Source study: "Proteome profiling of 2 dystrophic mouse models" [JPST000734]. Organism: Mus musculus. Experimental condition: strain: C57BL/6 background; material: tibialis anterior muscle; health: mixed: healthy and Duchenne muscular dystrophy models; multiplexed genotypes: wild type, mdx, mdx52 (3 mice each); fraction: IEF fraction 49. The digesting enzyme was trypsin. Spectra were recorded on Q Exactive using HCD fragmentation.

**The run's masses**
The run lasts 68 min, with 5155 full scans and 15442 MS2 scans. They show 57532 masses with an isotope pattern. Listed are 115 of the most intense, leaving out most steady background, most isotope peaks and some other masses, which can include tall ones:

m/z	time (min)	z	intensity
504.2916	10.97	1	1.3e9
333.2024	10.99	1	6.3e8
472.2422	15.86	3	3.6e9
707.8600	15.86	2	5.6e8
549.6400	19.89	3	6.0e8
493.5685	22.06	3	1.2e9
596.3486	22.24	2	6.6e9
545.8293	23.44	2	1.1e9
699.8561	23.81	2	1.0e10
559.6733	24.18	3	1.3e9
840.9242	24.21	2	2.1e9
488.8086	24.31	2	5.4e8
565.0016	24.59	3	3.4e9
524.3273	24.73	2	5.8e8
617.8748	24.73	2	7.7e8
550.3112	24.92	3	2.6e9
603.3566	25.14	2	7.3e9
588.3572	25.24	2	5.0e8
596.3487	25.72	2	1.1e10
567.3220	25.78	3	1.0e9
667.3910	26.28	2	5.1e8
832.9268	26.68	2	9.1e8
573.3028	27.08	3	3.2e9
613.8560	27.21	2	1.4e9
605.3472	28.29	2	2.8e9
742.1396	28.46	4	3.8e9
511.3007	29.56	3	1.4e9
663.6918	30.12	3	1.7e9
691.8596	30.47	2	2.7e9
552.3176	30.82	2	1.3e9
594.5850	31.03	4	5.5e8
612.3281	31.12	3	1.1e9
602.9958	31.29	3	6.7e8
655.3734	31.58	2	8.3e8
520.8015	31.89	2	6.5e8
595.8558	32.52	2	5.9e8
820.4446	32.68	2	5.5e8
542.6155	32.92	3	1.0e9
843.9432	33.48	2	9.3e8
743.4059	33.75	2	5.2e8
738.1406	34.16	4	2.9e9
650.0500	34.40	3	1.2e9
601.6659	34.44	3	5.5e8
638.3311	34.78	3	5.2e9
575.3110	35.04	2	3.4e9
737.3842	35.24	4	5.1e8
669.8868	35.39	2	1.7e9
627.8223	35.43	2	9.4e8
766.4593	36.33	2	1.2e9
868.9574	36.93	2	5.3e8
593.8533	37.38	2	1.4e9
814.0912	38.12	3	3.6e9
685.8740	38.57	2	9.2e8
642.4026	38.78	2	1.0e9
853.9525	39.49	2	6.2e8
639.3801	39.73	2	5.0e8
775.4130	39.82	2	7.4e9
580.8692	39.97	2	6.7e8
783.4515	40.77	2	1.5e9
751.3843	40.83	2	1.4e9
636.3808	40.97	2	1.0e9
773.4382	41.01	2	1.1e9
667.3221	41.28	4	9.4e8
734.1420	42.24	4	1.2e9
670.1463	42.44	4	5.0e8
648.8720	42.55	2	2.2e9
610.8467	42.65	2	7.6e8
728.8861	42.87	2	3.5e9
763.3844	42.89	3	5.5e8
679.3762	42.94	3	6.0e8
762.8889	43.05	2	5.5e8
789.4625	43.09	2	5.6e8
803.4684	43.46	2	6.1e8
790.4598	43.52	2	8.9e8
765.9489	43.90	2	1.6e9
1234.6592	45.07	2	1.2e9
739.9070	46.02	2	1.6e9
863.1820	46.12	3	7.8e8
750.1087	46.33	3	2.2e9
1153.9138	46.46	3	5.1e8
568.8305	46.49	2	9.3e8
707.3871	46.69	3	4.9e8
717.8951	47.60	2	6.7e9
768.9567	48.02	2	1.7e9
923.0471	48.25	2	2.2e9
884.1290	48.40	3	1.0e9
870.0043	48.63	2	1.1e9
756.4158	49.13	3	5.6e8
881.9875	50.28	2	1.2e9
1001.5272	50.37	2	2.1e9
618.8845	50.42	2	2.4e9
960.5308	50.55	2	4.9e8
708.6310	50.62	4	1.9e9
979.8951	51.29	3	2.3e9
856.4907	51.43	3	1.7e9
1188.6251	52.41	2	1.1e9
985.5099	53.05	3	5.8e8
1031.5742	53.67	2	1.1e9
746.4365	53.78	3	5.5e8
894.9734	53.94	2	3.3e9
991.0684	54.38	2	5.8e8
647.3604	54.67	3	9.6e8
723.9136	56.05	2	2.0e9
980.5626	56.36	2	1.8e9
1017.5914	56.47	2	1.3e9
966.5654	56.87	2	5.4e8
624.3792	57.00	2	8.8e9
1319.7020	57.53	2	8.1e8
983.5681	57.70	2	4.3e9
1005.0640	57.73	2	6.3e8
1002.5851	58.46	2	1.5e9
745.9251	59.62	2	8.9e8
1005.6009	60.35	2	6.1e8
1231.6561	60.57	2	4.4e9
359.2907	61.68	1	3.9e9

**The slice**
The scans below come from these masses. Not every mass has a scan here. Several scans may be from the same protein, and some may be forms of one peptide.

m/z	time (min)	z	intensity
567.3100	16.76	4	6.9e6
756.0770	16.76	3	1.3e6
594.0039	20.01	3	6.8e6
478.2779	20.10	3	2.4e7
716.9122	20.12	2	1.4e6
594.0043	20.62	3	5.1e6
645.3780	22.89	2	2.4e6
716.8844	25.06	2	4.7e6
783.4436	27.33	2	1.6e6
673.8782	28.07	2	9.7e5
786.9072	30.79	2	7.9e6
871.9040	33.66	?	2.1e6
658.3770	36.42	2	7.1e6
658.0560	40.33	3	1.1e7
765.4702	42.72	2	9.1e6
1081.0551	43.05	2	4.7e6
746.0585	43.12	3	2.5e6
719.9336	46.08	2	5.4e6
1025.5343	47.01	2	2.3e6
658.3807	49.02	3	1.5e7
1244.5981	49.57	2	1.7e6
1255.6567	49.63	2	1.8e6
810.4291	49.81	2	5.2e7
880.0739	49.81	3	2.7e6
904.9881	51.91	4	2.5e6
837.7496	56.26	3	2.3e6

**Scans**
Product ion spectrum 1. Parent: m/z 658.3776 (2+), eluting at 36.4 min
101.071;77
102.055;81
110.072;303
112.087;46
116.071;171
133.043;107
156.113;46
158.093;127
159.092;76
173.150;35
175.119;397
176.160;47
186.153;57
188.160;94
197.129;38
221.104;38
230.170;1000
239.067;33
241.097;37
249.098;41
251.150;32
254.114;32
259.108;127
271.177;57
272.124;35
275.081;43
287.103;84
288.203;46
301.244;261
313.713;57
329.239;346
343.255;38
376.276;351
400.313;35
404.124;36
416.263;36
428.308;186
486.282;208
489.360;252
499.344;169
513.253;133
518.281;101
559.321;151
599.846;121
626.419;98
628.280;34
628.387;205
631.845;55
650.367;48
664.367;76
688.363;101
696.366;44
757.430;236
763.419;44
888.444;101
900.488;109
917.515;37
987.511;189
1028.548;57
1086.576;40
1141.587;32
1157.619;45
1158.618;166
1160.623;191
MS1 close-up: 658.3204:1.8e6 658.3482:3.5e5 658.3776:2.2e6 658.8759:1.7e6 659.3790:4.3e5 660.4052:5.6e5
Fragment assignments:
- 175.119: y1 +R
- 288.203: y2 +L
- 416.263: y3 +Q
- 559.321: y4 +E[+14.0157]
- 688.363: y5 +E
- 888.444: y7 +AE
- 987.511: y8 +V
- 329.239: b1 +[+229.1629]-V
- 428.308: b2 +V
- 499.344: b3 +A
- 628.387: b4 +E
- 757.430: b5 +E
- 900.488: b6 +E[+14.0157]
- 1028.548: b7 +Q
- 158.093: y1-NH3
- 271.177: y2-NH3
- 301.244: a1
- 400.313: a2
- 101.071: imm. Q
- 102.055: imm. E
- 112.087: imm. R-NH3
- 230.170: whole tag
First choice: [+229.1629]-VVAEEE[+14.0157]QLR
Conf.: probable, 90%
Protein: Ryanodine receptor 1 (Ryr1, E9PZQ0)

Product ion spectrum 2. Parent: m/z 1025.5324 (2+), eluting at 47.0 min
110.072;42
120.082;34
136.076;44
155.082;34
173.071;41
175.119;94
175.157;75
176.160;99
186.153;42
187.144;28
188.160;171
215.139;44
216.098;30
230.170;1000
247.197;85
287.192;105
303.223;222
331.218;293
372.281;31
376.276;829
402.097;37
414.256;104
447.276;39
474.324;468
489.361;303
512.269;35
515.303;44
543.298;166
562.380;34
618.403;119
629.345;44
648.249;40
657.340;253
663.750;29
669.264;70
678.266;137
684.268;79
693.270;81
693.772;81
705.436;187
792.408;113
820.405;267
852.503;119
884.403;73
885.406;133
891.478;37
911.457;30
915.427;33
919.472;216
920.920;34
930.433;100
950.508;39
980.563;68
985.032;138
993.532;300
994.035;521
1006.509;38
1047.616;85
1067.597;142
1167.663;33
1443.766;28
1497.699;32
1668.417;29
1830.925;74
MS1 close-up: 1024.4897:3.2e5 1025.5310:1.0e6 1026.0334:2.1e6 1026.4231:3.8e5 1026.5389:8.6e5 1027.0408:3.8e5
Fragment assignments:
- 376.276: y1 +K[+229.1629]
- 489.361: y2 +I
- 618.403: y3 +E
- 705.436: y4 +S
- 852.503: y5 +F
- 980.563: y6 +Q
- 1067.597: y7 +S
- 1443.766: y10 +NYV
- 331.218: b1 +[+229.1629]-T
- 884.403: b5
- 414.256: b2-CH4SO
- 543.298: b3-CH4SO
- 657.340: b4-CH4SO
- 820.405: b5-CH4SO
- 919.472: b6-CH4SO
- 1006.509: b7-CH4SO
- 1497.699: b11-CH4SO
- 303.223: a1
- 993.532: parent-CH4SO^2
- 120.082: imm. F
- 136.076: imm. Y
- 230.170: whole tag
- 994.035: parent-CH4SO^2 isotope
First choice: [+229.1629]-TM[+15.9949]ENYVSQFSEIK[+229.1629]
Conf.: secure, 99%
Protein: Bridging integrator 2 (Bin2, D3Z6Q9)

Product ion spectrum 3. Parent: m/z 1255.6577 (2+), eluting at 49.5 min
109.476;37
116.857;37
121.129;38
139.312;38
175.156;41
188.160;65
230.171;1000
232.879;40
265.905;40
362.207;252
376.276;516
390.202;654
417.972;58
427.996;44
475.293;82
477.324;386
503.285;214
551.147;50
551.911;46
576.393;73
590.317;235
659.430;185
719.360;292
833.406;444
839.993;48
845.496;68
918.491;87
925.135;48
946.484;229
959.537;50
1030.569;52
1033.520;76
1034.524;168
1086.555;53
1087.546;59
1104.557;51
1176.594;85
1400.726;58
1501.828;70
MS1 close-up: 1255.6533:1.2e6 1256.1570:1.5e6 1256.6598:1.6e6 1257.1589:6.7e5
Fragment assignments:
- 376.276: y1 +K[+229.1629]
- 477.324: y2 +T
- 576.393: y3 +V
- 390.202: b1 +[+229.1629]-C[+57.0215]
- 503.285: b2 +L
- 590.317: b3 +S
- 719.360: b4 +E
- 833.406: b5 +N
- 946.484: b6 +I
- 1033.520: b7 +S
- 1104.557: b8 +A
- 659.430: y4-CH4SO
- 845.496: y6-CH4SO
- 959.537: y7-CH4SO
- 1030.569: y8-CH4SO
- 1086.555: b8-H2O
- 362.207: a1
- 475.293: a2
- 918.491: a6
- 230.171: whole tag
First choice: [+229.1629]-C[+57.0215]LSENISAAIQANGEM[+15.9949]VTK[+229.1629]
Conf.: secure, 99%
Protein: Exportin-1 (Xpo1, Q6P5F9)

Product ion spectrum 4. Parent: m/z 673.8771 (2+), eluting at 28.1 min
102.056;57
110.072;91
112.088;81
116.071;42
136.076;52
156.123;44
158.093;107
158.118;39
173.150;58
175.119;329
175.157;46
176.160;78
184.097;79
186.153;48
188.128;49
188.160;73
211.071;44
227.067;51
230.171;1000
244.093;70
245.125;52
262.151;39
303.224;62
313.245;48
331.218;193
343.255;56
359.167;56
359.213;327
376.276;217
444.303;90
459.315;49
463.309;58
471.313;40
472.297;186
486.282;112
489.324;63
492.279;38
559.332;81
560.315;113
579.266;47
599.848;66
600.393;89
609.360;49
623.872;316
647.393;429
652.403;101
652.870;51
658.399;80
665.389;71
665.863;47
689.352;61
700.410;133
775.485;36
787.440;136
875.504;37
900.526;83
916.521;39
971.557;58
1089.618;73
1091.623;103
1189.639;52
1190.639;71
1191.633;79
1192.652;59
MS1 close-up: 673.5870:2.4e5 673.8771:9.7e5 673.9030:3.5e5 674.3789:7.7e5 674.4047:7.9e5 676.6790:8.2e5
Fragment assignments:
- 175.119: y1 +R
- 262.151: y2 +S
- 560.315: y5 +IAN
- 689.352: y6 +E
- 331.218: b1 +[+229.1629]-T
- 559.332: b2 +K[+100.0160]
- 658.399: b3 +V
- 787.440: b4 +E
- 900.526: b5 +I
- 971.557: b6 +A
- 486.282: b6^2
- 158.093: y1-NH3
- 245.125: y2-NH3
- 359.167: y3-NH3
- 303.224: a1
- 102.056: imm. E
- 112.088: imm. R-NH3
- 230.171: whole tag
First choice: [+229.1629]-TK[+100.0160]VEIANSR
Conf.: probable, 90%
Protein: Junctophilin-1 (Jph1, Q9ET80)

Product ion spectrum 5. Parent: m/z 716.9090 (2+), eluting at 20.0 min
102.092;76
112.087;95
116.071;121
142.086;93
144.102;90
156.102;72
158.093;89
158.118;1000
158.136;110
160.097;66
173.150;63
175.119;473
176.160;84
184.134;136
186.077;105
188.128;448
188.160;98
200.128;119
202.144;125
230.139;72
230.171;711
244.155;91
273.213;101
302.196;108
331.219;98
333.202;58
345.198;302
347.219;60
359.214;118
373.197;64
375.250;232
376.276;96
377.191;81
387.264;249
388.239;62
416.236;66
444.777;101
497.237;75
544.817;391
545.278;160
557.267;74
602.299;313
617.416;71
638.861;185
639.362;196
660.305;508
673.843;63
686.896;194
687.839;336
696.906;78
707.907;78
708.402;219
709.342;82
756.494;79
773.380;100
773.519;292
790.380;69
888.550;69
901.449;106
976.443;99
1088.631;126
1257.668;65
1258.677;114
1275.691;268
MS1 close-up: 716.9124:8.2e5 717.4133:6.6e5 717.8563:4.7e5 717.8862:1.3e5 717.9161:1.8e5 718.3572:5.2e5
Fragment assignments:
- 175.119: y1 +R
- 773.519: y4 +LQK[+229.1629]
- 387.264: y4^2
- 888.550: y5 +D
- 444.777: y5^2
- 1088.631: y7 +AE
- 544.817: y7^2
- 345.198: b1 +[+229.1629]-D
- 416.236: b2 +A
- 545.278: b3 +E
- 660.305: b4 +D
- 901.449: b6 +LQ
- 158.093: y1-NH3
- 756.494: y4-NH3
- 388.239: a2
- 707.907: parent-H2O^2
- 708.402: parent-NH3^2
- 112.087: imm. R-NH3
- 230.171: whole tag
First choice: [+229.1629]-DAEDLQK[+229.1629]R
Conf.: probable, 90%
Protein: Apolipoprotein E (Apoe, P08226)

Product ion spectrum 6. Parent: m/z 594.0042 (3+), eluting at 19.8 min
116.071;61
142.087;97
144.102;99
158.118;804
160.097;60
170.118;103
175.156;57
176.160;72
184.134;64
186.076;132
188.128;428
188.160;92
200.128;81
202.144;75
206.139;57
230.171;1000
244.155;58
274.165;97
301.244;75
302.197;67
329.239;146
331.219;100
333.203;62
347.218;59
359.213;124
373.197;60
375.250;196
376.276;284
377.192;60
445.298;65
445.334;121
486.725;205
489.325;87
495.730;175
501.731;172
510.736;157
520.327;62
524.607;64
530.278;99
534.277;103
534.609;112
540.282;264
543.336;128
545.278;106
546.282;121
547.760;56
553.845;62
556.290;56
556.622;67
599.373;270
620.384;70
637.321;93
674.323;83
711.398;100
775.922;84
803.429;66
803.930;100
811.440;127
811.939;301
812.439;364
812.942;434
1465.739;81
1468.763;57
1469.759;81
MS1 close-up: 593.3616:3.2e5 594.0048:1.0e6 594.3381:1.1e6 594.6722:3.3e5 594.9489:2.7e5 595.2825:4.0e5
Fragment assignments:
- 376.276: y1 +K[+229.1629]
- 620.384: y3 +TE[+14.0157]
- 489.325: y4^2 +K[+229.1629]
- 553.845: y5^2 +E
- 711.398: y8^2 +GEE
- 359.213: b1 +[+229.1629]-E
- 545.278: b3 +GE
- 674.323: b4 +E
- 331.219: a1
- 230.171: whole tag
First choice: [+229.1629]-EGEEEK[+229.1629]TE[+14.0157]K[+229.1629]
Conf.: uncertain, 40%
Alternative assignments: none of these (uncertain, 60%)
Protein: Ryanodine receptor 1 (Ryr1, E9PZQ0), if the peptide is right

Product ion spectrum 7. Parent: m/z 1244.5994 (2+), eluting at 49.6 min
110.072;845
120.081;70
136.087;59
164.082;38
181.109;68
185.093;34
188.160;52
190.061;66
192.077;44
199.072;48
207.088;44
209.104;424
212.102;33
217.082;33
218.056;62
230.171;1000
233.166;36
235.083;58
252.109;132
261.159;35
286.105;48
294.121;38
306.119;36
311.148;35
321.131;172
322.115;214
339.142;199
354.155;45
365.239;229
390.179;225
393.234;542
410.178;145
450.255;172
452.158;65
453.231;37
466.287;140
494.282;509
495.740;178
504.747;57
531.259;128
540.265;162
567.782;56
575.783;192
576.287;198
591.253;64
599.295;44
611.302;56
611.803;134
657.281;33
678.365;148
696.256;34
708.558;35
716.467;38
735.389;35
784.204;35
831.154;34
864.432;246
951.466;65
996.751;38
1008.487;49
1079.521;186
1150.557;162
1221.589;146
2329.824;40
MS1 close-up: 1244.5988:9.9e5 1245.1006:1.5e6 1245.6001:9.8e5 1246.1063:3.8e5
Fragment assignments:
- 390.179: y3 +HAY
- 591.253: y5 +SN
- 393.234: b1 +[+229.1629]-Y
- 494.282: b2 +T
- 678.365: b4 +PS
- 735.389: b5 +G
- 864.432: b6 +Q[+0.9840]
- 951.466: b7 +S
- 1008.487: b8 +G
- 1079.521: b9 +A
- 1150.557: b10 +A
- 1221.589: b11 +A
- 365.239: a1
- 466.287: a2
- 181.109: int. HA-CO
- 185.093: int. PS
- 199.072: int. Q[+0.9840]S-H2O
- 209.104: int. HA
- 217.082: int. Q[+0.9840]S
- 233.166: int. LF-CO
- 252.109: int. NH
- 261.159: int. LF
- 321.131: int. SNH-H2O
- 339.142: int. SNH
- 410.178: int. SNHA
- 110.072: imm. H
- 120.081: imm. F
- 230.171: whole tag
First choice: [+229.1629]-YTPSGQ[+0.9840]SGAAASESLFISNHAY
Conf.: secure, 99%
Protein: Fructose-bisphosphate aldolase A (Aldoa, P05064)

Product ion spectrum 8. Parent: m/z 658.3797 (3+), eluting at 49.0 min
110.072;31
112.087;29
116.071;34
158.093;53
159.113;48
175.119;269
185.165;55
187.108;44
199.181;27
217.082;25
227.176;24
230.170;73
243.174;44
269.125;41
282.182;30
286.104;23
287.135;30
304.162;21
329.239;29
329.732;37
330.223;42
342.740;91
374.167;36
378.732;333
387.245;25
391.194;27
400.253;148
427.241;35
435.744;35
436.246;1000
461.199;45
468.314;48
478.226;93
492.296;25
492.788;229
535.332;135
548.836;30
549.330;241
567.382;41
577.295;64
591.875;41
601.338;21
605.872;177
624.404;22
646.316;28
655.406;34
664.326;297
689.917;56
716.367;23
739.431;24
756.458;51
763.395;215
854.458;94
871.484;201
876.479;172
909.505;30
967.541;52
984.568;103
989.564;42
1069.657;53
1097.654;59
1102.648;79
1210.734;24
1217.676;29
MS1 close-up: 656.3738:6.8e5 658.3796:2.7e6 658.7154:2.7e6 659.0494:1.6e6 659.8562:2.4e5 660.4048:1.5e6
Fragment assignments:
- 175.119: y1 +R
- 304.162: y2 +E
- 391.194: y3 +S
- 478.226: y4 +S
- 577.295: y5 +V
- 664.326: y6 +S
- 763.395: y7 +V
- 876.479: y8 +L
- 989.564: y9 +I
- 1102.648: y10 +L
- 1217.676: y11 +D
- 329.239: b1 +[+229.1629]-V
- 243.174: b2^2 +R
- 756.458: b5 +VGD
- 378.732: b5^2
- 871.484: b6 +D
- 436.246: b6^2
- 984.568: b7 +L
- 492.788: b7^2
- 1097.654: b8 +I
- 549.330: b8^2
- 1210.734: b9 +L
- 605.872: b9^2
- 655.406: b10^2 +V
- 158.093: y1-NH3
- 287.135: y2-NH3
- 374.167: y3-NH3
- 461.199: y4-NH3
- 646.316: y6-H2O
- 468.314: b2-NH3
- 567.382: b3-NH3
- 624.404: b4-NH3
- 739.431: b5-NH3
- 854.458: b6-NH3
- 427.241: b6-H2O^2
- 967.541: b7-NH3
- 689.917: b11-H2O^2
- 1069.657: a8
- 159.113: int. VS-CO
- 187.108: int. VS
- 199.181: int. LI-CO
- 217.082: int. SE
- 227.176: int. LI
- 112.087: imm. R-NH3
- 230.170: whole tag
First choice: [+229.1629]-VRVGDDLILVSVSSER
Conf.: secure, 99%
Protein: Ryanodine receptor 1 (Ryr1, E9PZQ0) (or a close relative)

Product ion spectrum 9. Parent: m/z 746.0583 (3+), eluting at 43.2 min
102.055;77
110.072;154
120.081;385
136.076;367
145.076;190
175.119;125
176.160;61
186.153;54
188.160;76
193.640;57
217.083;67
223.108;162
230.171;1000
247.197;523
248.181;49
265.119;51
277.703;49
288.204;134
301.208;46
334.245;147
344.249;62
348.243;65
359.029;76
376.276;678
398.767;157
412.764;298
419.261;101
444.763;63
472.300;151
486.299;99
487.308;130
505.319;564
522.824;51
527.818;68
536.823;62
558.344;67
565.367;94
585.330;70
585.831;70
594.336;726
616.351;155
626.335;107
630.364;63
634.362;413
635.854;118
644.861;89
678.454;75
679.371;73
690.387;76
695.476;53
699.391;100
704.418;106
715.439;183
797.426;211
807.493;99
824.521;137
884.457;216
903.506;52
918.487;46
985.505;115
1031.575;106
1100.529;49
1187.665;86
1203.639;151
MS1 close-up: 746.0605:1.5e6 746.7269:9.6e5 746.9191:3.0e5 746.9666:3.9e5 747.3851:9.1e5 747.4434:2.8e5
Fragment assignments:
- 376.276: y1 +K[+229.1629]
- 505.319: y2 +E
- 634.362: y3 +E
- 797.426: y4 +Y
- 884.457: y5 +S
- 985.505: y6 +T
- 1100.529: y7 +D
- 193.640: b1^2 +[+229.1629]-R
- 444.763: b5^2
- 626.335: b8^2 +FTD
- 487.308: y2-H2O
- 616.351: y3-H2O
- 695.476: b4-CH4SO
- 824.521: b5-CH4SO
- 1187.665: b8-CH4SO
- 102.055: imm. E
- 120.081: imm. F
- 136.076: imm. Y
- 230.171: whole tag
First choice: [+229.1629]-RM[+15.9949]LLEFTDTSYEEK[+229.1629]
Conf.: secure, 99%
Protein: Glutathione S-transferase Mu 5 (Gstm5, P48774)

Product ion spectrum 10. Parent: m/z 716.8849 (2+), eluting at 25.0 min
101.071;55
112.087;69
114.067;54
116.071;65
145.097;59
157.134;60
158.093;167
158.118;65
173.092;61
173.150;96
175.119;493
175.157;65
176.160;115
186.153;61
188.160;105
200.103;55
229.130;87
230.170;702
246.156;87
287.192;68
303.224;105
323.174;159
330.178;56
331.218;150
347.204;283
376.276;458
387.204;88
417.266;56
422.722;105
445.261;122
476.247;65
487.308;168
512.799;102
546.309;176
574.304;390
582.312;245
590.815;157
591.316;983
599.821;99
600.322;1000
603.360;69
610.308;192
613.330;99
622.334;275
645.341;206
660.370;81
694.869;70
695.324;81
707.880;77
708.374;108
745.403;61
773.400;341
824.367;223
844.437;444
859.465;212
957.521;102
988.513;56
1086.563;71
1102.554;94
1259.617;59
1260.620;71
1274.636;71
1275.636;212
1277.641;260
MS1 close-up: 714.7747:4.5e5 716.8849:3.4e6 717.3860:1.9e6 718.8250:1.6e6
Fragment assignments:
- 175.119: y1 +R
- 246.156: y2 +A
- 347.204: y3 +T
- 476.247: y4 +E
- 660.370: y6 +AI
- 859.465: y8 +AQ
- 988.513: y9 +E
- 1102.554: y10 +N
- 331.218: b1 +[+229.1629]-T
- 445.261: b2 +N
- 574.304: b3 +E
- 645.341: b4 +A
- 773.400: b5 +Q
- 844.437: b6 +A
- 957.521: b7 +I
- 1086.563: b8 +E
- 158.093: y1-NH3
- 229.130: y2-NH3
- 330.178: y3-NH3
- 303.224: a1
- 417.266: a2
- 546.309: a3
- 745.403: a5
- 707.880: parent-H2O^2
- 708.374: parent-NH3^2
- 101.071: imm. Q
- 112.087: imm. R-NH3
- 230.170: whole tag
First choice: [+229.1629]-TNEAQAIETAR
Conf.: secure, 99%
Protein: Ubiquitin-conjugating enzyme E2 N (Ube2n, P61089)

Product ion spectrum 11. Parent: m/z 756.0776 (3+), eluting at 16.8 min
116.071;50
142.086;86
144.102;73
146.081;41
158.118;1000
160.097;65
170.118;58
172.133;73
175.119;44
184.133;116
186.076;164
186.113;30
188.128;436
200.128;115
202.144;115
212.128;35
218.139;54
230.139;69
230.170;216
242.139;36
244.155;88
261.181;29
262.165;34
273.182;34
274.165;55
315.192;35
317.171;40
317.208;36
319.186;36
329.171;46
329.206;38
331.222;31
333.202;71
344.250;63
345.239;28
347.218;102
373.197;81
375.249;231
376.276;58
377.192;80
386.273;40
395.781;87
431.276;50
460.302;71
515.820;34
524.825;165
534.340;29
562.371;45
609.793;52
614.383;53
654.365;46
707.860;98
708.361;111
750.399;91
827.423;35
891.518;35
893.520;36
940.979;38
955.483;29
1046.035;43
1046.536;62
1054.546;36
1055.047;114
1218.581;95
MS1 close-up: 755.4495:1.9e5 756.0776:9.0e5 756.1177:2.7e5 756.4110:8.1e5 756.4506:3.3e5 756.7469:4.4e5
Fragment assignments:
- 376.276: y1 +K[+229.1629]
- 395.781: y3^2 +GK[+229.1629]
- 460.302: y4^2 +E
- 524.825: y5^2 +E
- 654.365: y8^2 +SGD
- 940.979: y13^2
- 386.273: b1 +[+229.1629]-R
- 614.383: b3 +VE
- 1046.536: b7
- 1218.581: b9 +GD
- 609.793: b9^2
- 515.820: y5-H2O^2
- 750.399: parent-NH3^3
- 230.170: whole tag
First choice: [+229.1629]-RVESEESGDEEGK[+229.1629]K[+229.1629]
Conf.: secure, 99%
Protein: Protein phosphatase 1 regulatory subunit 7 (Ppp1r7, Q3UM45)

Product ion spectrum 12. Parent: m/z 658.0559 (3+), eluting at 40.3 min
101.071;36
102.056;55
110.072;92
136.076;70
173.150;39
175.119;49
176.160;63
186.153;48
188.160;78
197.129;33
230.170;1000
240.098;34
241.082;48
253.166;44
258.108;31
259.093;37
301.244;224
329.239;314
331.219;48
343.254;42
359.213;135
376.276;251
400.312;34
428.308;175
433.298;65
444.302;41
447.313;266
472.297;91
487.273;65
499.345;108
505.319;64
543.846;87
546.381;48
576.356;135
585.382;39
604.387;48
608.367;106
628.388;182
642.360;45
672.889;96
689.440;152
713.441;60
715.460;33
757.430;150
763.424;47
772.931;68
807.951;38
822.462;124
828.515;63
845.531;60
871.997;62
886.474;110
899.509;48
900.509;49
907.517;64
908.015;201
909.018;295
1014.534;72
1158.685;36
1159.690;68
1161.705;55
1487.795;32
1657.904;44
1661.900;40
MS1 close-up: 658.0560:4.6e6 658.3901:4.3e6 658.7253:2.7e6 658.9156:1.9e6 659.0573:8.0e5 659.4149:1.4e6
Compared with scan 1, this peptide measures about 656.41 Da heavier. Shared peaks include that scan's b1, b2, b3, b4 and b5.
Fragment assignments:
- 376.276: y1 +K[+229.1629]
- 447.313: y2 +A
- 576.356: y3 +E
- 689.440: y4 +L
- 543.846: y7^2 +QLR
- 608.367: y8^2 +E
- 672.889: y9^2 +E
- 772.931: y11^2 +AE
- 822.462: y12^2 +V
- 329.239: b1 +[+229.1629]-V
- 428.308: b2 +V
- 499.345: b3 +A
- 628.388: b4 +E
- 757.430: b5 +E
- 886.474: b6 +E
- 1014.534: b7 +Q
- 642.360: b9^2 +LR
- 763.424: b11^2 +LE
- 828.515: y5-NH3
- 301.244: a1
- 400.312: a2
- 240.098: int. EQ-H2O
- 241.082: int. EE-H2O
- 258.108: int. EQ
- 259.093: int. EE
- 101.071: imm. Q
- 102.056: imm. E
- 230.170: whole tag
First choice: [+229.1629]-VVAEEEQLRLEAK[+229.1629]
Conf.: secure, 99%
Protein: Ryanodine receptor 1 (Ryr1, E9PZQ0)

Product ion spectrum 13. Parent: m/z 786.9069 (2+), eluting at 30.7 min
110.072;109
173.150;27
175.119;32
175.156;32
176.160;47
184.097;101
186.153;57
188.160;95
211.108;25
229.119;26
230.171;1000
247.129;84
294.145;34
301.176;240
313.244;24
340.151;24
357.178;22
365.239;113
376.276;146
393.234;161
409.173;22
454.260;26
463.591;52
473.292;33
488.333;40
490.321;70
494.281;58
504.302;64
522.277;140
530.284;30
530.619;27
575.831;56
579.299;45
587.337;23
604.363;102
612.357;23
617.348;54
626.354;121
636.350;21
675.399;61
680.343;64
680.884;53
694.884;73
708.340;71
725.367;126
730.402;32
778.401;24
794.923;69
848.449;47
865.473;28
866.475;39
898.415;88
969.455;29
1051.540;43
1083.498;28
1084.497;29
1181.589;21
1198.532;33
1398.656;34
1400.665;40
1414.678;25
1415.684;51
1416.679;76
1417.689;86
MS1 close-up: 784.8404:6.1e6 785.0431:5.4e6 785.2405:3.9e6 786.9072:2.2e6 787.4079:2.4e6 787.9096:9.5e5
Fragment assignments:
- 376.276: y1 +K[+229.1629]
- 490.321: y2 +N
- 604.363: y3 +N
- 675.399: y4 +A
- 865.473: y5 +W[+3.9949]
- 1051.540: y7 +GE
- 393.234: b1 +[+229.1629]-Y
- 522.277: b2 +E
- 579.299: b3 +G
- 708.340: b4 +E
- 898.415: b5 +W[+3.9949]
- 969.455: b6 +A
- 1083.498: b7 +N
- 473.292: y2-NH3
- 587.337: y3-NH3
- 848.449: y5-NH3
- 365.239: a1
- 494.281: a2
- 680.343: a4
- 778.401: parent-NH3^2
- 230.171: whole tag
- 1084.497: b7 isotope
First choice: [+229.1629]-YEGEW[+3.9949]ANNK[+229.1629]
Conf.: probable, 90%
Protein: Junctophilin-1 (Jph1, Q9ET80)

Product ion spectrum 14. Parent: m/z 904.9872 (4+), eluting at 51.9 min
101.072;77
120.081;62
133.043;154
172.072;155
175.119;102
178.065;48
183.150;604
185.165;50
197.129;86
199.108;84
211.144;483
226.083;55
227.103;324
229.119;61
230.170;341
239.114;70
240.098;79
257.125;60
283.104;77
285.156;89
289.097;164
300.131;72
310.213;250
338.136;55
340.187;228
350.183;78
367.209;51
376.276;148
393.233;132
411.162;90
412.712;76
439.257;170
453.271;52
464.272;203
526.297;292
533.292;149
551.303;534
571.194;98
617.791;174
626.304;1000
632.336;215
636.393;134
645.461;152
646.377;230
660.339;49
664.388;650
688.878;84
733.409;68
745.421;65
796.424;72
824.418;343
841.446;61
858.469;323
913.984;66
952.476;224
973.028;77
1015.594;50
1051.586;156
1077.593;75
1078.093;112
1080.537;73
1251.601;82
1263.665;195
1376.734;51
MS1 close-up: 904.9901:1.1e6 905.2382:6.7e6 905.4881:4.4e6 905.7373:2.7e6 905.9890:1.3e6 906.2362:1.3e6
Fragment assignments:
- 175.119: y1 +R
- 645.461: y3 +LK[+229.1629]
- 1051.586: y7
- 526.297: y7^2
- 1263.665: y9 +PD
- 632.336: y9^2
- 688.878: y10^2 +L
- 745.421: y11^2 +I
- 858.469: y13^2 +PE
- 1077.593: y17^2
- 393.233: b1 +[+229.1629]-Y
- 464.272: b2 +A
- 551.303: b3 +S
- 664.388: b4 +I
- 824.418: b5 +C[+57.0215]
- 952.476: b6 +Q
- 1080.537: b7 +Q
- 1251.601: b9 +NG
- 913.984: y14-H2O^2
- 533.292: b3-H2O
- 646.377: b4-H2O
- 636.393: a4
- 796.424: a5
- 172.072: int. NG
- 183.150: int. PI-CO
- 197.129: int. VP
- 199.108: int. EP-CO
- 211.144: int. PI
- 227.103: int. EP
- 229.119: int. VE
- 257.125: int. QQ
- 285.156: int. NGI
- 289.097: int. C[+57.0215]Q
- 300.131: int. QNG
- 310.213: int. IVP
- 340.187: int. PEI
- 439.257: int. PIVE
- 453.271: int. PEIL
- 101.072: imm. Q
- 133.043: imm. C(cam)
- 230.170: whole tag
- 1078.093: y17^2 isotope
First choice: [+229.1629]-YASIC[+57.0215]QQNGIVPIVEPEILPDGD[-18.0106]HDLK[+229.1629]R
Conf.: uncertain, 45%
Alternative assignments: [+229.1629]-YASIC[+57.0215]QQNGIVPIVEPEILPDGDHD[-18.0106]LK[+229.1629]R (uncertain, 45%)
Protein: Fructose-bisphosphate aldolase A (Aldoa, P05064) (or a close relative)

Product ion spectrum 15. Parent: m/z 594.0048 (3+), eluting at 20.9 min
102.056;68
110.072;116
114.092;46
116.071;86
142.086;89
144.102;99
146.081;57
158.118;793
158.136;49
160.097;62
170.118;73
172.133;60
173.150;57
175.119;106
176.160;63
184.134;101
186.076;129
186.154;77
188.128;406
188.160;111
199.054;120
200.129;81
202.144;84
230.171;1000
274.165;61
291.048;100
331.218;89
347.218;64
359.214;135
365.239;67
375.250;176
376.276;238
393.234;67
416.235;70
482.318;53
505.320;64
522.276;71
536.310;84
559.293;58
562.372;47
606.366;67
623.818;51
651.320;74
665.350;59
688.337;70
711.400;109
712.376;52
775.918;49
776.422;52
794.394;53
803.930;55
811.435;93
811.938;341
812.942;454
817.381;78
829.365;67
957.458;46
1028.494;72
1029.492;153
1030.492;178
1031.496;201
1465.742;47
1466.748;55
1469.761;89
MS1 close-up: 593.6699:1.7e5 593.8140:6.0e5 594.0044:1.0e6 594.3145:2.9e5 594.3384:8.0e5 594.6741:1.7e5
Fragment assignments:
- 376.276: y1 +K[+229.1629]
- 505.320: y2 +E
- 606.366: y3 +T
- 482.318: y4^2 +K[+229.1629]
- 711.400: y8^2
- 359.214: b1 +[+229.1629]-E
- 416.235: b2 +G
- 559.293: b3 +E[+14.0157]
- 688.337: b4 +E
- 817.381: b5 +E
- 331.218: a1
- 102.056: imm. E
- 230.171: whole tag
First choice: [+229.1629]-EGE[+14.0157]EEK[+229.1629]TEK[+229.1629]
Conf.: uncertain, 40%
Alternative assignments: none of these (uncertain, 60%)
Protein: Ryanodine receptor 1 (Ryr1, E9PZQ0), if the peptide is right

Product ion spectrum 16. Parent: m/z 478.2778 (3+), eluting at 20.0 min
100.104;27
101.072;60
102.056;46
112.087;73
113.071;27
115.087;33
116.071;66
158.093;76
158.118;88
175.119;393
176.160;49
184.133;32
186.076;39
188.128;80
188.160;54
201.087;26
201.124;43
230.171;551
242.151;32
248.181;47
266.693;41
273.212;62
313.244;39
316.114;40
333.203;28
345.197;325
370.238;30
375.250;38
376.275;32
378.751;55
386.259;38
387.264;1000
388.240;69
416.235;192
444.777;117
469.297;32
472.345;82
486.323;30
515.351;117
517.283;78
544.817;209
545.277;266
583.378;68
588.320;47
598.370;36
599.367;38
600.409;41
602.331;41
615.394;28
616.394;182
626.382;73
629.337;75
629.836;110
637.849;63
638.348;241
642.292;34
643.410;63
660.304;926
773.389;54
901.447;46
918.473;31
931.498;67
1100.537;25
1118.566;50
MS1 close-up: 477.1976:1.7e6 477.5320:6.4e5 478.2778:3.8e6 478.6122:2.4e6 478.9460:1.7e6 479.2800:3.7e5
Same neutral mass as scan 5, at another charge and at about the same time. Shared peaks include that scan's b2, b3, b4, b6, y1, y4^2, y5^2 and y7^2.
Fragment assignments:
- 175.119: y1 +R
- 266.693: y2^2 +K[+229.1629]
- 387.264: y4^2 +LQ
- 444.777: y5^2 +D
- 544.817: y7^2 +AE
- 345.197: b1 +[+229.1629]-D
- 416.235: b2 +A
- 545.277: b3 +E
- 660.304: b4 +D
- 773.389: b5 +L
- 901.447: b6 +Q
- 158.093: y1-NH3
- 515.351: y2-NH3
- 643.410: y3-NH3
- 378.751: y4-NH3^2
- 642.292: b4-H2O
- 388.240: a2
- 517.283: a3
- 201.087: int. AE
- 242.151: int. LQ
- 316.114: int. AED
- 486.323: int. QK[+229.1629]
- 101.072: imm. Q
- 102.056: imm. E
- 112.087: imm. R-NH3
- 230.171: whole tag
First choice: [+229.1629]-DAEDLQK[+229.1629]R
Conf.: secure, 99%
Protein: Apolipoprotein E (Apoe, P08226)

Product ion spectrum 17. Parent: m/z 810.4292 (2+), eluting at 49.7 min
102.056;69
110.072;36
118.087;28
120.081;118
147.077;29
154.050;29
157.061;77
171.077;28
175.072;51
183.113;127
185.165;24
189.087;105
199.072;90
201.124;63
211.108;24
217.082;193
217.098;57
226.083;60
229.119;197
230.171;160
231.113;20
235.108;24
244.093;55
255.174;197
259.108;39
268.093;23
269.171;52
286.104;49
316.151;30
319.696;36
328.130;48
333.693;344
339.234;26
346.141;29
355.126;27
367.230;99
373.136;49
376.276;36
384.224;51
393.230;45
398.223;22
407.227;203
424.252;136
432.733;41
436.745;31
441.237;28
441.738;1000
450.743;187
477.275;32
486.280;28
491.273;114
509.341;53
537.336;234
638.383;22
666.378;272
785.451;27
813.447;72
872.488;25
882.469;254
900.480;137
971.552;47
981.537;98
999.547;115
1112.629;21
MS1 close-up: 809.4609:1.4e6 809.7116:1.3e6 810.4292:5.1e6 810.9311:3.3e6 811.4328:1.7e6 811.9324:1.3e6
Fragment assignments:
- 118.087: y1 +V
- 367.230: b1 +[+229.1629]-H
- 424.252: b2 +G
- 537.336: b3 +I
- 666.378: b4 +E
- 813.447: b5 +F
- 900.480: b6 +S
- 450.743: b6^2
- 999.547: b7 +V
- 1112.629: b8 +I
- 229.119: y2-H2O
- 316.151: y3-H2O
- 882.469: b6-H2O
- 441.738: b6-H2O^2
- 981.537: b7-H2O
- 491.273: b7-H2O^2
- 339.234: a1
- 509.341: a3
- 638.383: a4
- 785.451: a5
- 872.488: a6
- 971.552: a7
- 147.077: int. SS-CO
- 157.061: int. SS-H2O
- 175.072: int. SS
- 183.113: int. IS-H2O
- 189.087: int. SE-CO
- 199.072: int. SE-H2O
- 201.124: int. IS
- 217.082: int. SE
- 217.098: int. FS-H2O
- 235.108: int. FS
- 102.056: imm. E
- 110.072: imm. H
- 120.081: imm. F
- 230.171: whole tag
First choice: [+229.1629]-HGIEFSVISSSEV
Conf.: secure, 99%
Protein: Saccharopine dehydrogenase-like oxidoreductase (Sccpdh, Q8R127)

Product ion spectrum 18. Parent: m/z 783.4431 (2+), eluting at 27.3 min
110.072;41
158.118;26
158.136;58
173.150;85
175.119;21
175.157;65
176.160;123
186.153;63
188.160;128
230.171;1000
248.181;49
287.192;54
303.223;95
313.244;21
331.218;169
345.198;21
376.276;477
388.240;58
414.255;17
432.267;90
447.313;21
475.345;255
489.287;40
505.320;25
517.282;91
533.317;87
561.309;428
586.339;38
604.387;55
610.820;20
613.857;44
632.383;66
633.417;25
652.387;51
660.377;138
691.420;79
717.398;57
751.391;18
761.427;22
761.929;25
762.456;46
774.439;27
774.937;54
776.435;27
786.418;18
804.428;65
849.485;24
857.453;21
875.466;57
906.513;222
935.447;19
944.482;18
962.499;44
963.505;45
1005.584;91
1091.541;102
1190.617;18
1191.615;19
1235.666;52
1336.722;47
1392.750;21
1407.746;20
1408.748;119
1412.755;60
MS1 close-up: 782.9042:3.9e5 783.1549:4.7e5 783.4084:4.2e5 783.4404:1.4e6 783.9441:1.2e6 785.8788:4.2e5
Fragment assignments:
- 376.276: y1 +K[+229.1629]
- 475.345: y2 +V
- 604.387: y3 +E
- 691.420: y4 +S
- 762.456: y5 +A
- 849.485: y6 +S
- 906.513: y7 +G
- 1005.584: y8 +V
- 1235.666: y10 +TE
- 331.218: b1 +[+229.1629]-T
- 432.267: b2 +T
- 561.309: b3 +E
- 660.377: b4 +V
- 717.398: b5 +G
- 804.428: b6 +S
- 875.466: b7 +A
- 962.499: b8 +S
- 1091.541: b9 +E
- 1190.617: b10 +V
- 414.255: b2-H2O
- 786.418: b6-H2O
- 857.453: b7-H2O
- 944.482: b8-H2O
- 303.223: a1
- 533.317: a3
- 632.383: a4
- 776.435: a6
- 774.439: parent-H2O^2
- 774.937: parent-NH3^2
- 230.171: whole tag
- 963.505: b8 isotope
- 1191.615: b10 isotope
First choice: [+229.1629]-TTEVGSASEVK[+229.1629]
Conf.: secure, 99%
Protein: Band 4.1-like protein 2 (Epb41l2, O70318)

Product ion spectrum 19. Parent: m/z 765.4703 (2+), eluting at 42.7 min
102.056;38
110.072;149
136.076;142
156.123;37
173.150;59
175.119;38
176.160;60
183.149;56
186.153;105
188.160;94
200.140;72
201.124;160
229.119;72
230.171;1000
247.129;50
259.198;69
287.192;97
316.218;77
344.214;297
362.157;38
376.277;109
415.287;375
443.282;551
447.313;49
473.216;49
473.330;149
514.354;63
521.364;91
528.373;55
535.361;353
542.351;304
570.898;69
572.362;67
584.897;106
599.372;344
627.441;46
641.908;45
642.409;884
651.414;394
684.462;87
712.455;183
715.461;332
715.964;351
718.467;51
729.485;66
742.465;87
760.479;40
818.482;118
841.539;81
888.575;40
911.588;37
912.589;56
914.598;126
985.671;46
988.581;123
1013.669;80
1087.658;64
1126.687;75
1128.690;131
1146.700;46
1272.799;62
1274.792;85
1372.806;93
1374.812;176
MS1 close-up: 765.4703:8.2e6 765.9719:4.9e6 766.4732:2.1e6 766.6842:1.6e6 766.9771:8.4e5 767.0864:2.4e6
Fragment assignments:
- 376.277: y1 +K[+229.1629]
- 818.482: y4 +K[+100.0160]VD
- 988.581: y6 +GI
- 1087.658: y7 +V
- 287.192: b1 +[+229.1629]-G
- 344.214: b2 +G
- 443.282: b3 +V
- 542.351: b4 +V
- 599.372: b5 +G
- 712.455: b6 +I
- 572.362: y3-H2O
- 259.198: a1
- 316.218: a2
- 415.287: a3
- 514.354: a4
- 684.462: a6
- 230.171: whole tag
First choice: [+229.1629]-GGVVGIK[+100.0160]VDK[+229.1629]
Conf.: probable, 90%
Protein: Fructose-bisphosphate aldolase A (Aldoa, P05064)

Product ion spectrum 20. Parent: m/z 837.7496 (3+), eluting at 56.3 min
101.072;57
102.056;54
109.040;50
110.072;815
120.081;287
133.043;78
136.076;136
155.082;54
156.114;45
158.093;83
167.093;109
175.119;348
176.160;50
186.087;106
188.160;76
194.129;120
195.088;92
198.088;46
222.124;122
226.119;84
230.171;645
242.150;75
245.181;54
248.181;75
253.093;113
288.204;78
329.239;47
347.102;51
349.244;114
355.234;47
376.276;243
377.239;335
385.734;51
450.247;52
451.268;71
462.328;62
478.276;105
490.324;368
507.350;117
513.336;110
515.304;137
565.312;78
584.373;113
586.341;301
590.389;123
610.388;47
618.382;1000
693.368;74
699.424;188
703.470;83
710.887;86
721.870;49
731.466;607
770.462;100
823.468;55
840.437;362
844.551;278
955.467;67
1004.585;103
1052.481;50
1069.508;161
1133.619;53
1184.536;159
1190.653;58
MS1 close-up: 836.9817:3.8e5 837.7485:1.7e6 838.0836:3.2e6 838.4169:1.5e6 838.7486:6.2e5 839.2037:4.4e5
Fragment assignments:
- 175.119: y1 +R
- 288.204: y2 +L
- 451.268: y3 +Y
- 565.312: y4 +N
- 693.368: y5 +Q
- 840.437: y6 +F
- 955.467: y7 +D
- 1069.508: y8 +N
- 1184.536: y9 +N[+0.9840]
- 377.239: b1 +[+229.1629]-F
- 490.324: b2 +L
- 618.382: b3 +Q
- 731.466: b4 +L
- 844.551: b5 +L
- 1004.585: b6 +C[+57.0215]
- 1133.619: b7 +E
- 1190.653: b8 +G
- 721.870: b10^2 +HN[+0.9840]
- 158.093: y1-NH3
- 1052.481: y8-NH3
- 349.244: a1
- 462.328: a2
- 590.389: a3
- 703.470: a4
- 167.093: int. GH-CO
- 195.088: int. GH
- 242.150: int. LQ
- 253.093: int. HN[+0.9840]
- 347.102: int. C[+57.0215]EG
- 355.234: int. LQL
- 101.072: imm. Q
- 102.056: imm. E
- 110.072: imm. H
- 120.081: imm. F
- 133.043: imm. C(cam)
- 136.076: imm. Y
- 230.171: whole tag
First choice: [+229.1629]-FLQLLC[+57.0215]EGHN[+0.9840]NDFQNYLR
Conf.: secure, 99%
Protein: Ryanodine receptor 1 (Ryr1, E9PZQ0)

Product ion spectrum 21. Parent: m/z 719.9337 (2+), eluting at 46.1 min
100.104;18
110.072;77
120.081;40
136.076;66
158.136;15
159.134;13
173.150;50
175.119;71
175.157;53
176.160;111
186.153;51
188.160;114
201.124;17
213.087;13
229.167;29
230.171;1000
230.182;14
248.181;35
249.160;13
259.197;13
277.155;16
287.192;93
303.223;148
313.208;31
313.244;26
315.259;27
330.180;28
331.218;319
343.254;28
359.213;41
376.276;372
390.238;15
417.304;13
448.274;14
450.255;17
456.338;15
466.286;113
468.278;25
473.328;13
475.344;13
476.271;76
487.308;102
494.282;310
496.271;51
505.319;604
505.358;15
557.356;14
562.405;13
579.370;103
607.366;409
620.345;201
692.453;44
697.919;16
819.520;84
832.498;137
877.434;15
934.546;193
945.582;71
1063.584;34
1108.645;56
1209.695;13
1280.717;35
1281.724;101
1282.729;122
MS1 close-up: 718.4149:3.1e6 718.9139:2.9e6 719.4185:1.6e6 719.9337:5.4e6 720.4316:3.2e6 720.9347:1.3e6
Fragment assignments:
- 376.276: y1 +K[+229.1629]
- 505.319: y2 +E
- 620.345: y3 +D
- 832.498: y5 +LV
- 945.582: y6 +L
- 1108.645: y7 +Y
- 331.218: b1 +[+229.1629]-T
- 494.282: b2 +Y
- 607.366: b3 +L
- 819.520: b5 +LV
- 934.546: b6 +D
- 1063.584: b7 +E
- 487.308: y2-H2O
- 476.271: b2-H2O
- 303.223: a1
- 466.286: a2
- 579.370: a3
- 249.160: int. YL-CO
- 277.155: int. YL
- 390.238: int. YLL
- 136.076: imm. Y
- 230.171: whole tag
First choice: [+229.1629]-TYLLVDEK[+229.1629]
Conf.: secure, 99%
Protein: Exportin-4 (Xpo4, Q9ESJ0)

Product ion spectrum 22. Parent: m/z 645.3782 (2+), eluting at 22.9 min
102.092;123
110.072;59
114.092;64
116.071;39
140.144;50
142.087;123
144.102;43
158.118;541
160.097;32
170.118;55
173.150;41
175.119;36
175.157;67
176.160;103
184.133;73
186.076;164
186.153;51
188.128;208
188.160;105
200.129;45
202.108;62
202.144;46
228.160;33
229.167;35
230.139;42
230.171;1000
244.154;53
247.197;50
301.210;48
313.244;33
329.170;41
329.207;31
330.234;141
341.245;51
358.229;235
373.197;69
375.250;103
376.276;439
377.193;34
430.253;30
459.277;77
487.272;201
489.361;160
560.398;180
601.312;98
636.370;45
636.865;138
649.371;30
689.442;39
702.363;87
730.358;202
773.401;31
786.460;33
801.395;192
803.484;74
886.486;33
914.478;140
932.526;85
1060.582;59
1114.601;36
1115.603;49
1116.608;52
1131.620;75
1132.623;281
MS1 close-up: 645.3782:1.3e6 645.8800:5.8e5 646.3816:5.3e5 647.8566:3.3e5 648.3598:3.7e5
Fragment assignments:
- 376.276: y1 +K[+229.1629]
- 489.361: y2 +L
- 560.398: y3 +A
- 689.442: y4 +E
- 803.484: y5 +N
- 932.526: y6 +E
- 358.229: b1 +[+229.1629]-Q
- 487.272: b2 +E
- 601.312: b3 +N
- 730.358: b4 +E
- 801.395: b5 +A
- 914.478: b6 +L
- 786.460: y5-NH3
- 330.234: a1
- 459.277: a2
- 702.363: a4
- 773.401: a5
- 886.486: a6
- 636.370: parent-H2O^2
- 636.865: parent-NH3^2
- 230.171: whole tag
First choice: [+229.1629]-QENEALK[+229.1629]
Conf.: secure, 99%
Protein: TNFAIP3-interacting protein 1 (Tnip1, Q9WUU8)

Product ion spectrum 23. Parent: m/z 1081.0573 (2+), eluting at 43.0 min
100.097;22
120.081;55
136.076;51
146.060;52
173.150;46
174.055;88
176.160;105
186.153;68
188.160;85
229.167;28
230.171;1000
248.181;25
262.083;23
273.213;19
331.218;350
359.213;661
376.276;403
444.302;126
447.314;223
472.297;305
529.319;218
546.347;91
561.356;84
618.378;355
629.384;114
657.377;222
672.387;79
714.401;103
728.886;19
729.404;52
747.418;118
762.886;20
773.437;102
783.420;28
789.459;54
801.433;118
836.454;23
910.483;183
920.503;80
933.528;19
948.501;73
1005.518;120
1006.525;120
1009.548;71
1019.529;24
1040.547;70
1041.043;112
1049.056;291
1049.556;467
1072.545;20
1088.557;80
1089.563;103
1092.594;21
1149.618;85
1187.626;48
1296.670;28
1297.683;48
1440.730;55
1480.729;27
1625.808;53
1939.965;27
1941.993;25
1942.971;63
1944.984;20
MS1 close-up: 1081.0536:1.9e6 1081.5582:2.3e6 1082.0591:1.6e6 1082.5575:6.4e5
Fragment assignments:
- 376.276: y1 +K[+229.1629]
- 447.314: y2 +A
- 561.356: y3 +N
- 618.378: y4 +G
- 747.418: y5 +E
- 910.483: y6 +Y
- 1009.548: y7 +V
- 359.213: b1 +[+229.1629]-E
- 472.297: b2 +L
- 529.319: b3 +G
- 657.377: b4 +Q
- 714.401: b5 +G
- 801.433: b6 +S
- 948.501: b7 +F
- 1005.518: b8 +G
- 729.404: y5-H2O
- 1092.594: y8-CH4SO
- 1149.618: y9-CH4SO
- 1440.730: y12-CH4SO
- 1625.808: y14-CH4SO
- 783.420: b6-H2O
- 1088.557: b9-CH4SO
- 1187.626: b10-CH4SO
- 331.218: a1
- 444.302: a2
- 629.384: a4
- 773.437: a6
- 920.503: a7
- 1049.056: parent-CH4SO^2
- 1072.545: parent-NH3^2
- 120.081: imm. F
- 136.076: imm. Y
- 230.171: whole tag
- 1006.525: b8 isotope
- 1049.556: parent-CH4SO^2 isotope
- 1089.563: b9-CH4SO isotope
First choice: [+229.1629]-ELGQGSFGM[+15.9949]VYEGNAK[+229.1629]
Conf.: secure, 99%
Protein: Insulin receptor (Insr, P15208)

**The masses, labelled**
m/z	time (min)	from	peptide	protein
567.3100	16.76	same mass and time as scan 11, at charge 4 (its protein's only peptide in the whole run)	[+229.1629]-RVESEESGDEEGK[+229.1629]K[+229.1629]	Ppp1r7 (rests on one peptide)
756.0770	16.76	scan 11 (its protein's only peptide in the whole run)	[+229.1629]-RVESEESGDEEGK[+229.1629]K[+229.1629]	Ppp1r7 (rests on one peptide)
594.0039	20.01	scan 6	[+229.1629]-EGEEEK[+229.1629]TE[+14.0157]K[+229.1629] (only a guess)	Ryr1, if the peptide is right
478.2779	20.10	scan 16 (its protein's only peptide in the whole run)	[+229.1629]-DAEDLQK[+229.1629]R	Apoe (rests on one peptide)
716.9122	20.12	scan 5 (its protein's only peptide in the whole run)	[+229.1629]-DAEDLQK[+229.1629]R	Apoe (rests on one peptide)
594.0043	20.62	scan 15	[+229.1629]-EGE[+14.0157]EEK[+229.1629]TEK[+229.1629] (only a guess)	Ryr1, if the peptide is right
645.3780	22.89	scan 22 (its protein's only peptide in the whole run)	[+229.1629]-QENEALK[+229.1629]	Tnip1 (rests on one peptide)
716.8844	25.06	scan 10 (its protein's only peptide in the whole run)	[+229.1629]-TNEAQAIETAR	Ube2n (rests on one peptide)
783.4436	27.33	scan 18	[+229.1629]-TTEVGSASEVK[+229.1629]	Epb41l2
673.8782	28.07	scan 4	[+229.1629]-TK[+100.0160]VEIANSR	Jph1
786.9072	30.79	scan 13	[+229.1629]-YEGEW[+3.9949]ANNK[+229.1629]	Jph1
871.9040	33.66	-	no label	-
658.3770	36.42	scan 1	[+229.1629]-VVAEEE[+14.0157]QLR	Ryr1
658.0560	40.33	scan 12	[+229.1629]-VVAEEEQLRLEAK[+229.1629]	Ryr1
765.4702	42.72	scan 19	[+229.1629]-GGVVGIK[+100.0160]VDK[+229.1629]	Aldoa
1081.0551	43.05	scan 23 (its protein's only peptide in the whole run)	[+229.1629]-ELGQGSFGM[+15.9949]VYEGNAK[+229.1629]	Insr (rests on one peptide)
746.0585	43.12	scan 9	[+229.1629]-RM[+15.9949]LLEFTDTSYEEK[+229.1629]	Gstm5
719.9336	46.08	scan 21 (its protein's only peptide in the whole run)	[+229.1629]-TYLLVDEK[+229.1629]	Xpo4 (rests on one peptide)
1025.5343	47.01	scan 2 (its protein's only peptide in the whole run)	[+229.1629]-TM[+15.9949]ENYVSQFSEIK[+229.1629]	Bin2 (rests on one peptide)
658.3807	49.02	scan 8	[+229.1629]-VRVGDDLILVSVSSER	Ryr1 (or a close relative)
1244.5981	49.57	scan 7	[+229.1629]-YTPSGQ[+0.9840]SGAAASESLFISNHAY	Aldoa
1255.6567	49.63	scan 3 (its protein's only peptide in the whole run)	[+229.1629]-C[+57.0215]LSENISAAIQANGEM[+15.9949]VTK[+229.1629]	Xpo1 (rests on one peptide)
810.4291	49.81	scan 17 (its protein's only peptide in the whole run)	[+229.1629]-HGIEFSVISSSEV	Sccpdh (rests on one peptide)
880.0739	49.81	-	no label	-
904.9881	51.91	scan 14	[+229.1629]-YASIC[+57.0215]QQNGIVPIVEPEILPDGD[-18.0106]HDLK[+229.1629]R (site uncertain)	Aldoa (or a close relative)
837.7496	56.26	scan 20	[+229.1629]-FLQLLC[+57.0215]EGHN[+0.9840]NDFQNYLR	Ryr1

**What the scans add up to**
- Scans 1, 8, 12 and 20: 4 peptides of Ryanodine receptor 1 (Ryr1, E9PZQ0). These scans cover residues 164-179, 3373-3385 and 3890-3907 of its 5035 residues. 1 of the peptides could also come from a close relative. Scans 6 and 15 may belong here too.
- Scans 4 and 13: 2 peptides of Junctophilin-1 (Jph1, Q9ET80). These scans cover residues 304-312 and 372-380 of its 660 residues.
- Scans 7, 14 and 19: 3 peptides of Fructose-bisphosphate aldolase A (Aldoa, P05064). These scans cover residues 102-111, 174-201 and 343-364 of its 364 residues. 1 of the peptides could also come from a close relative.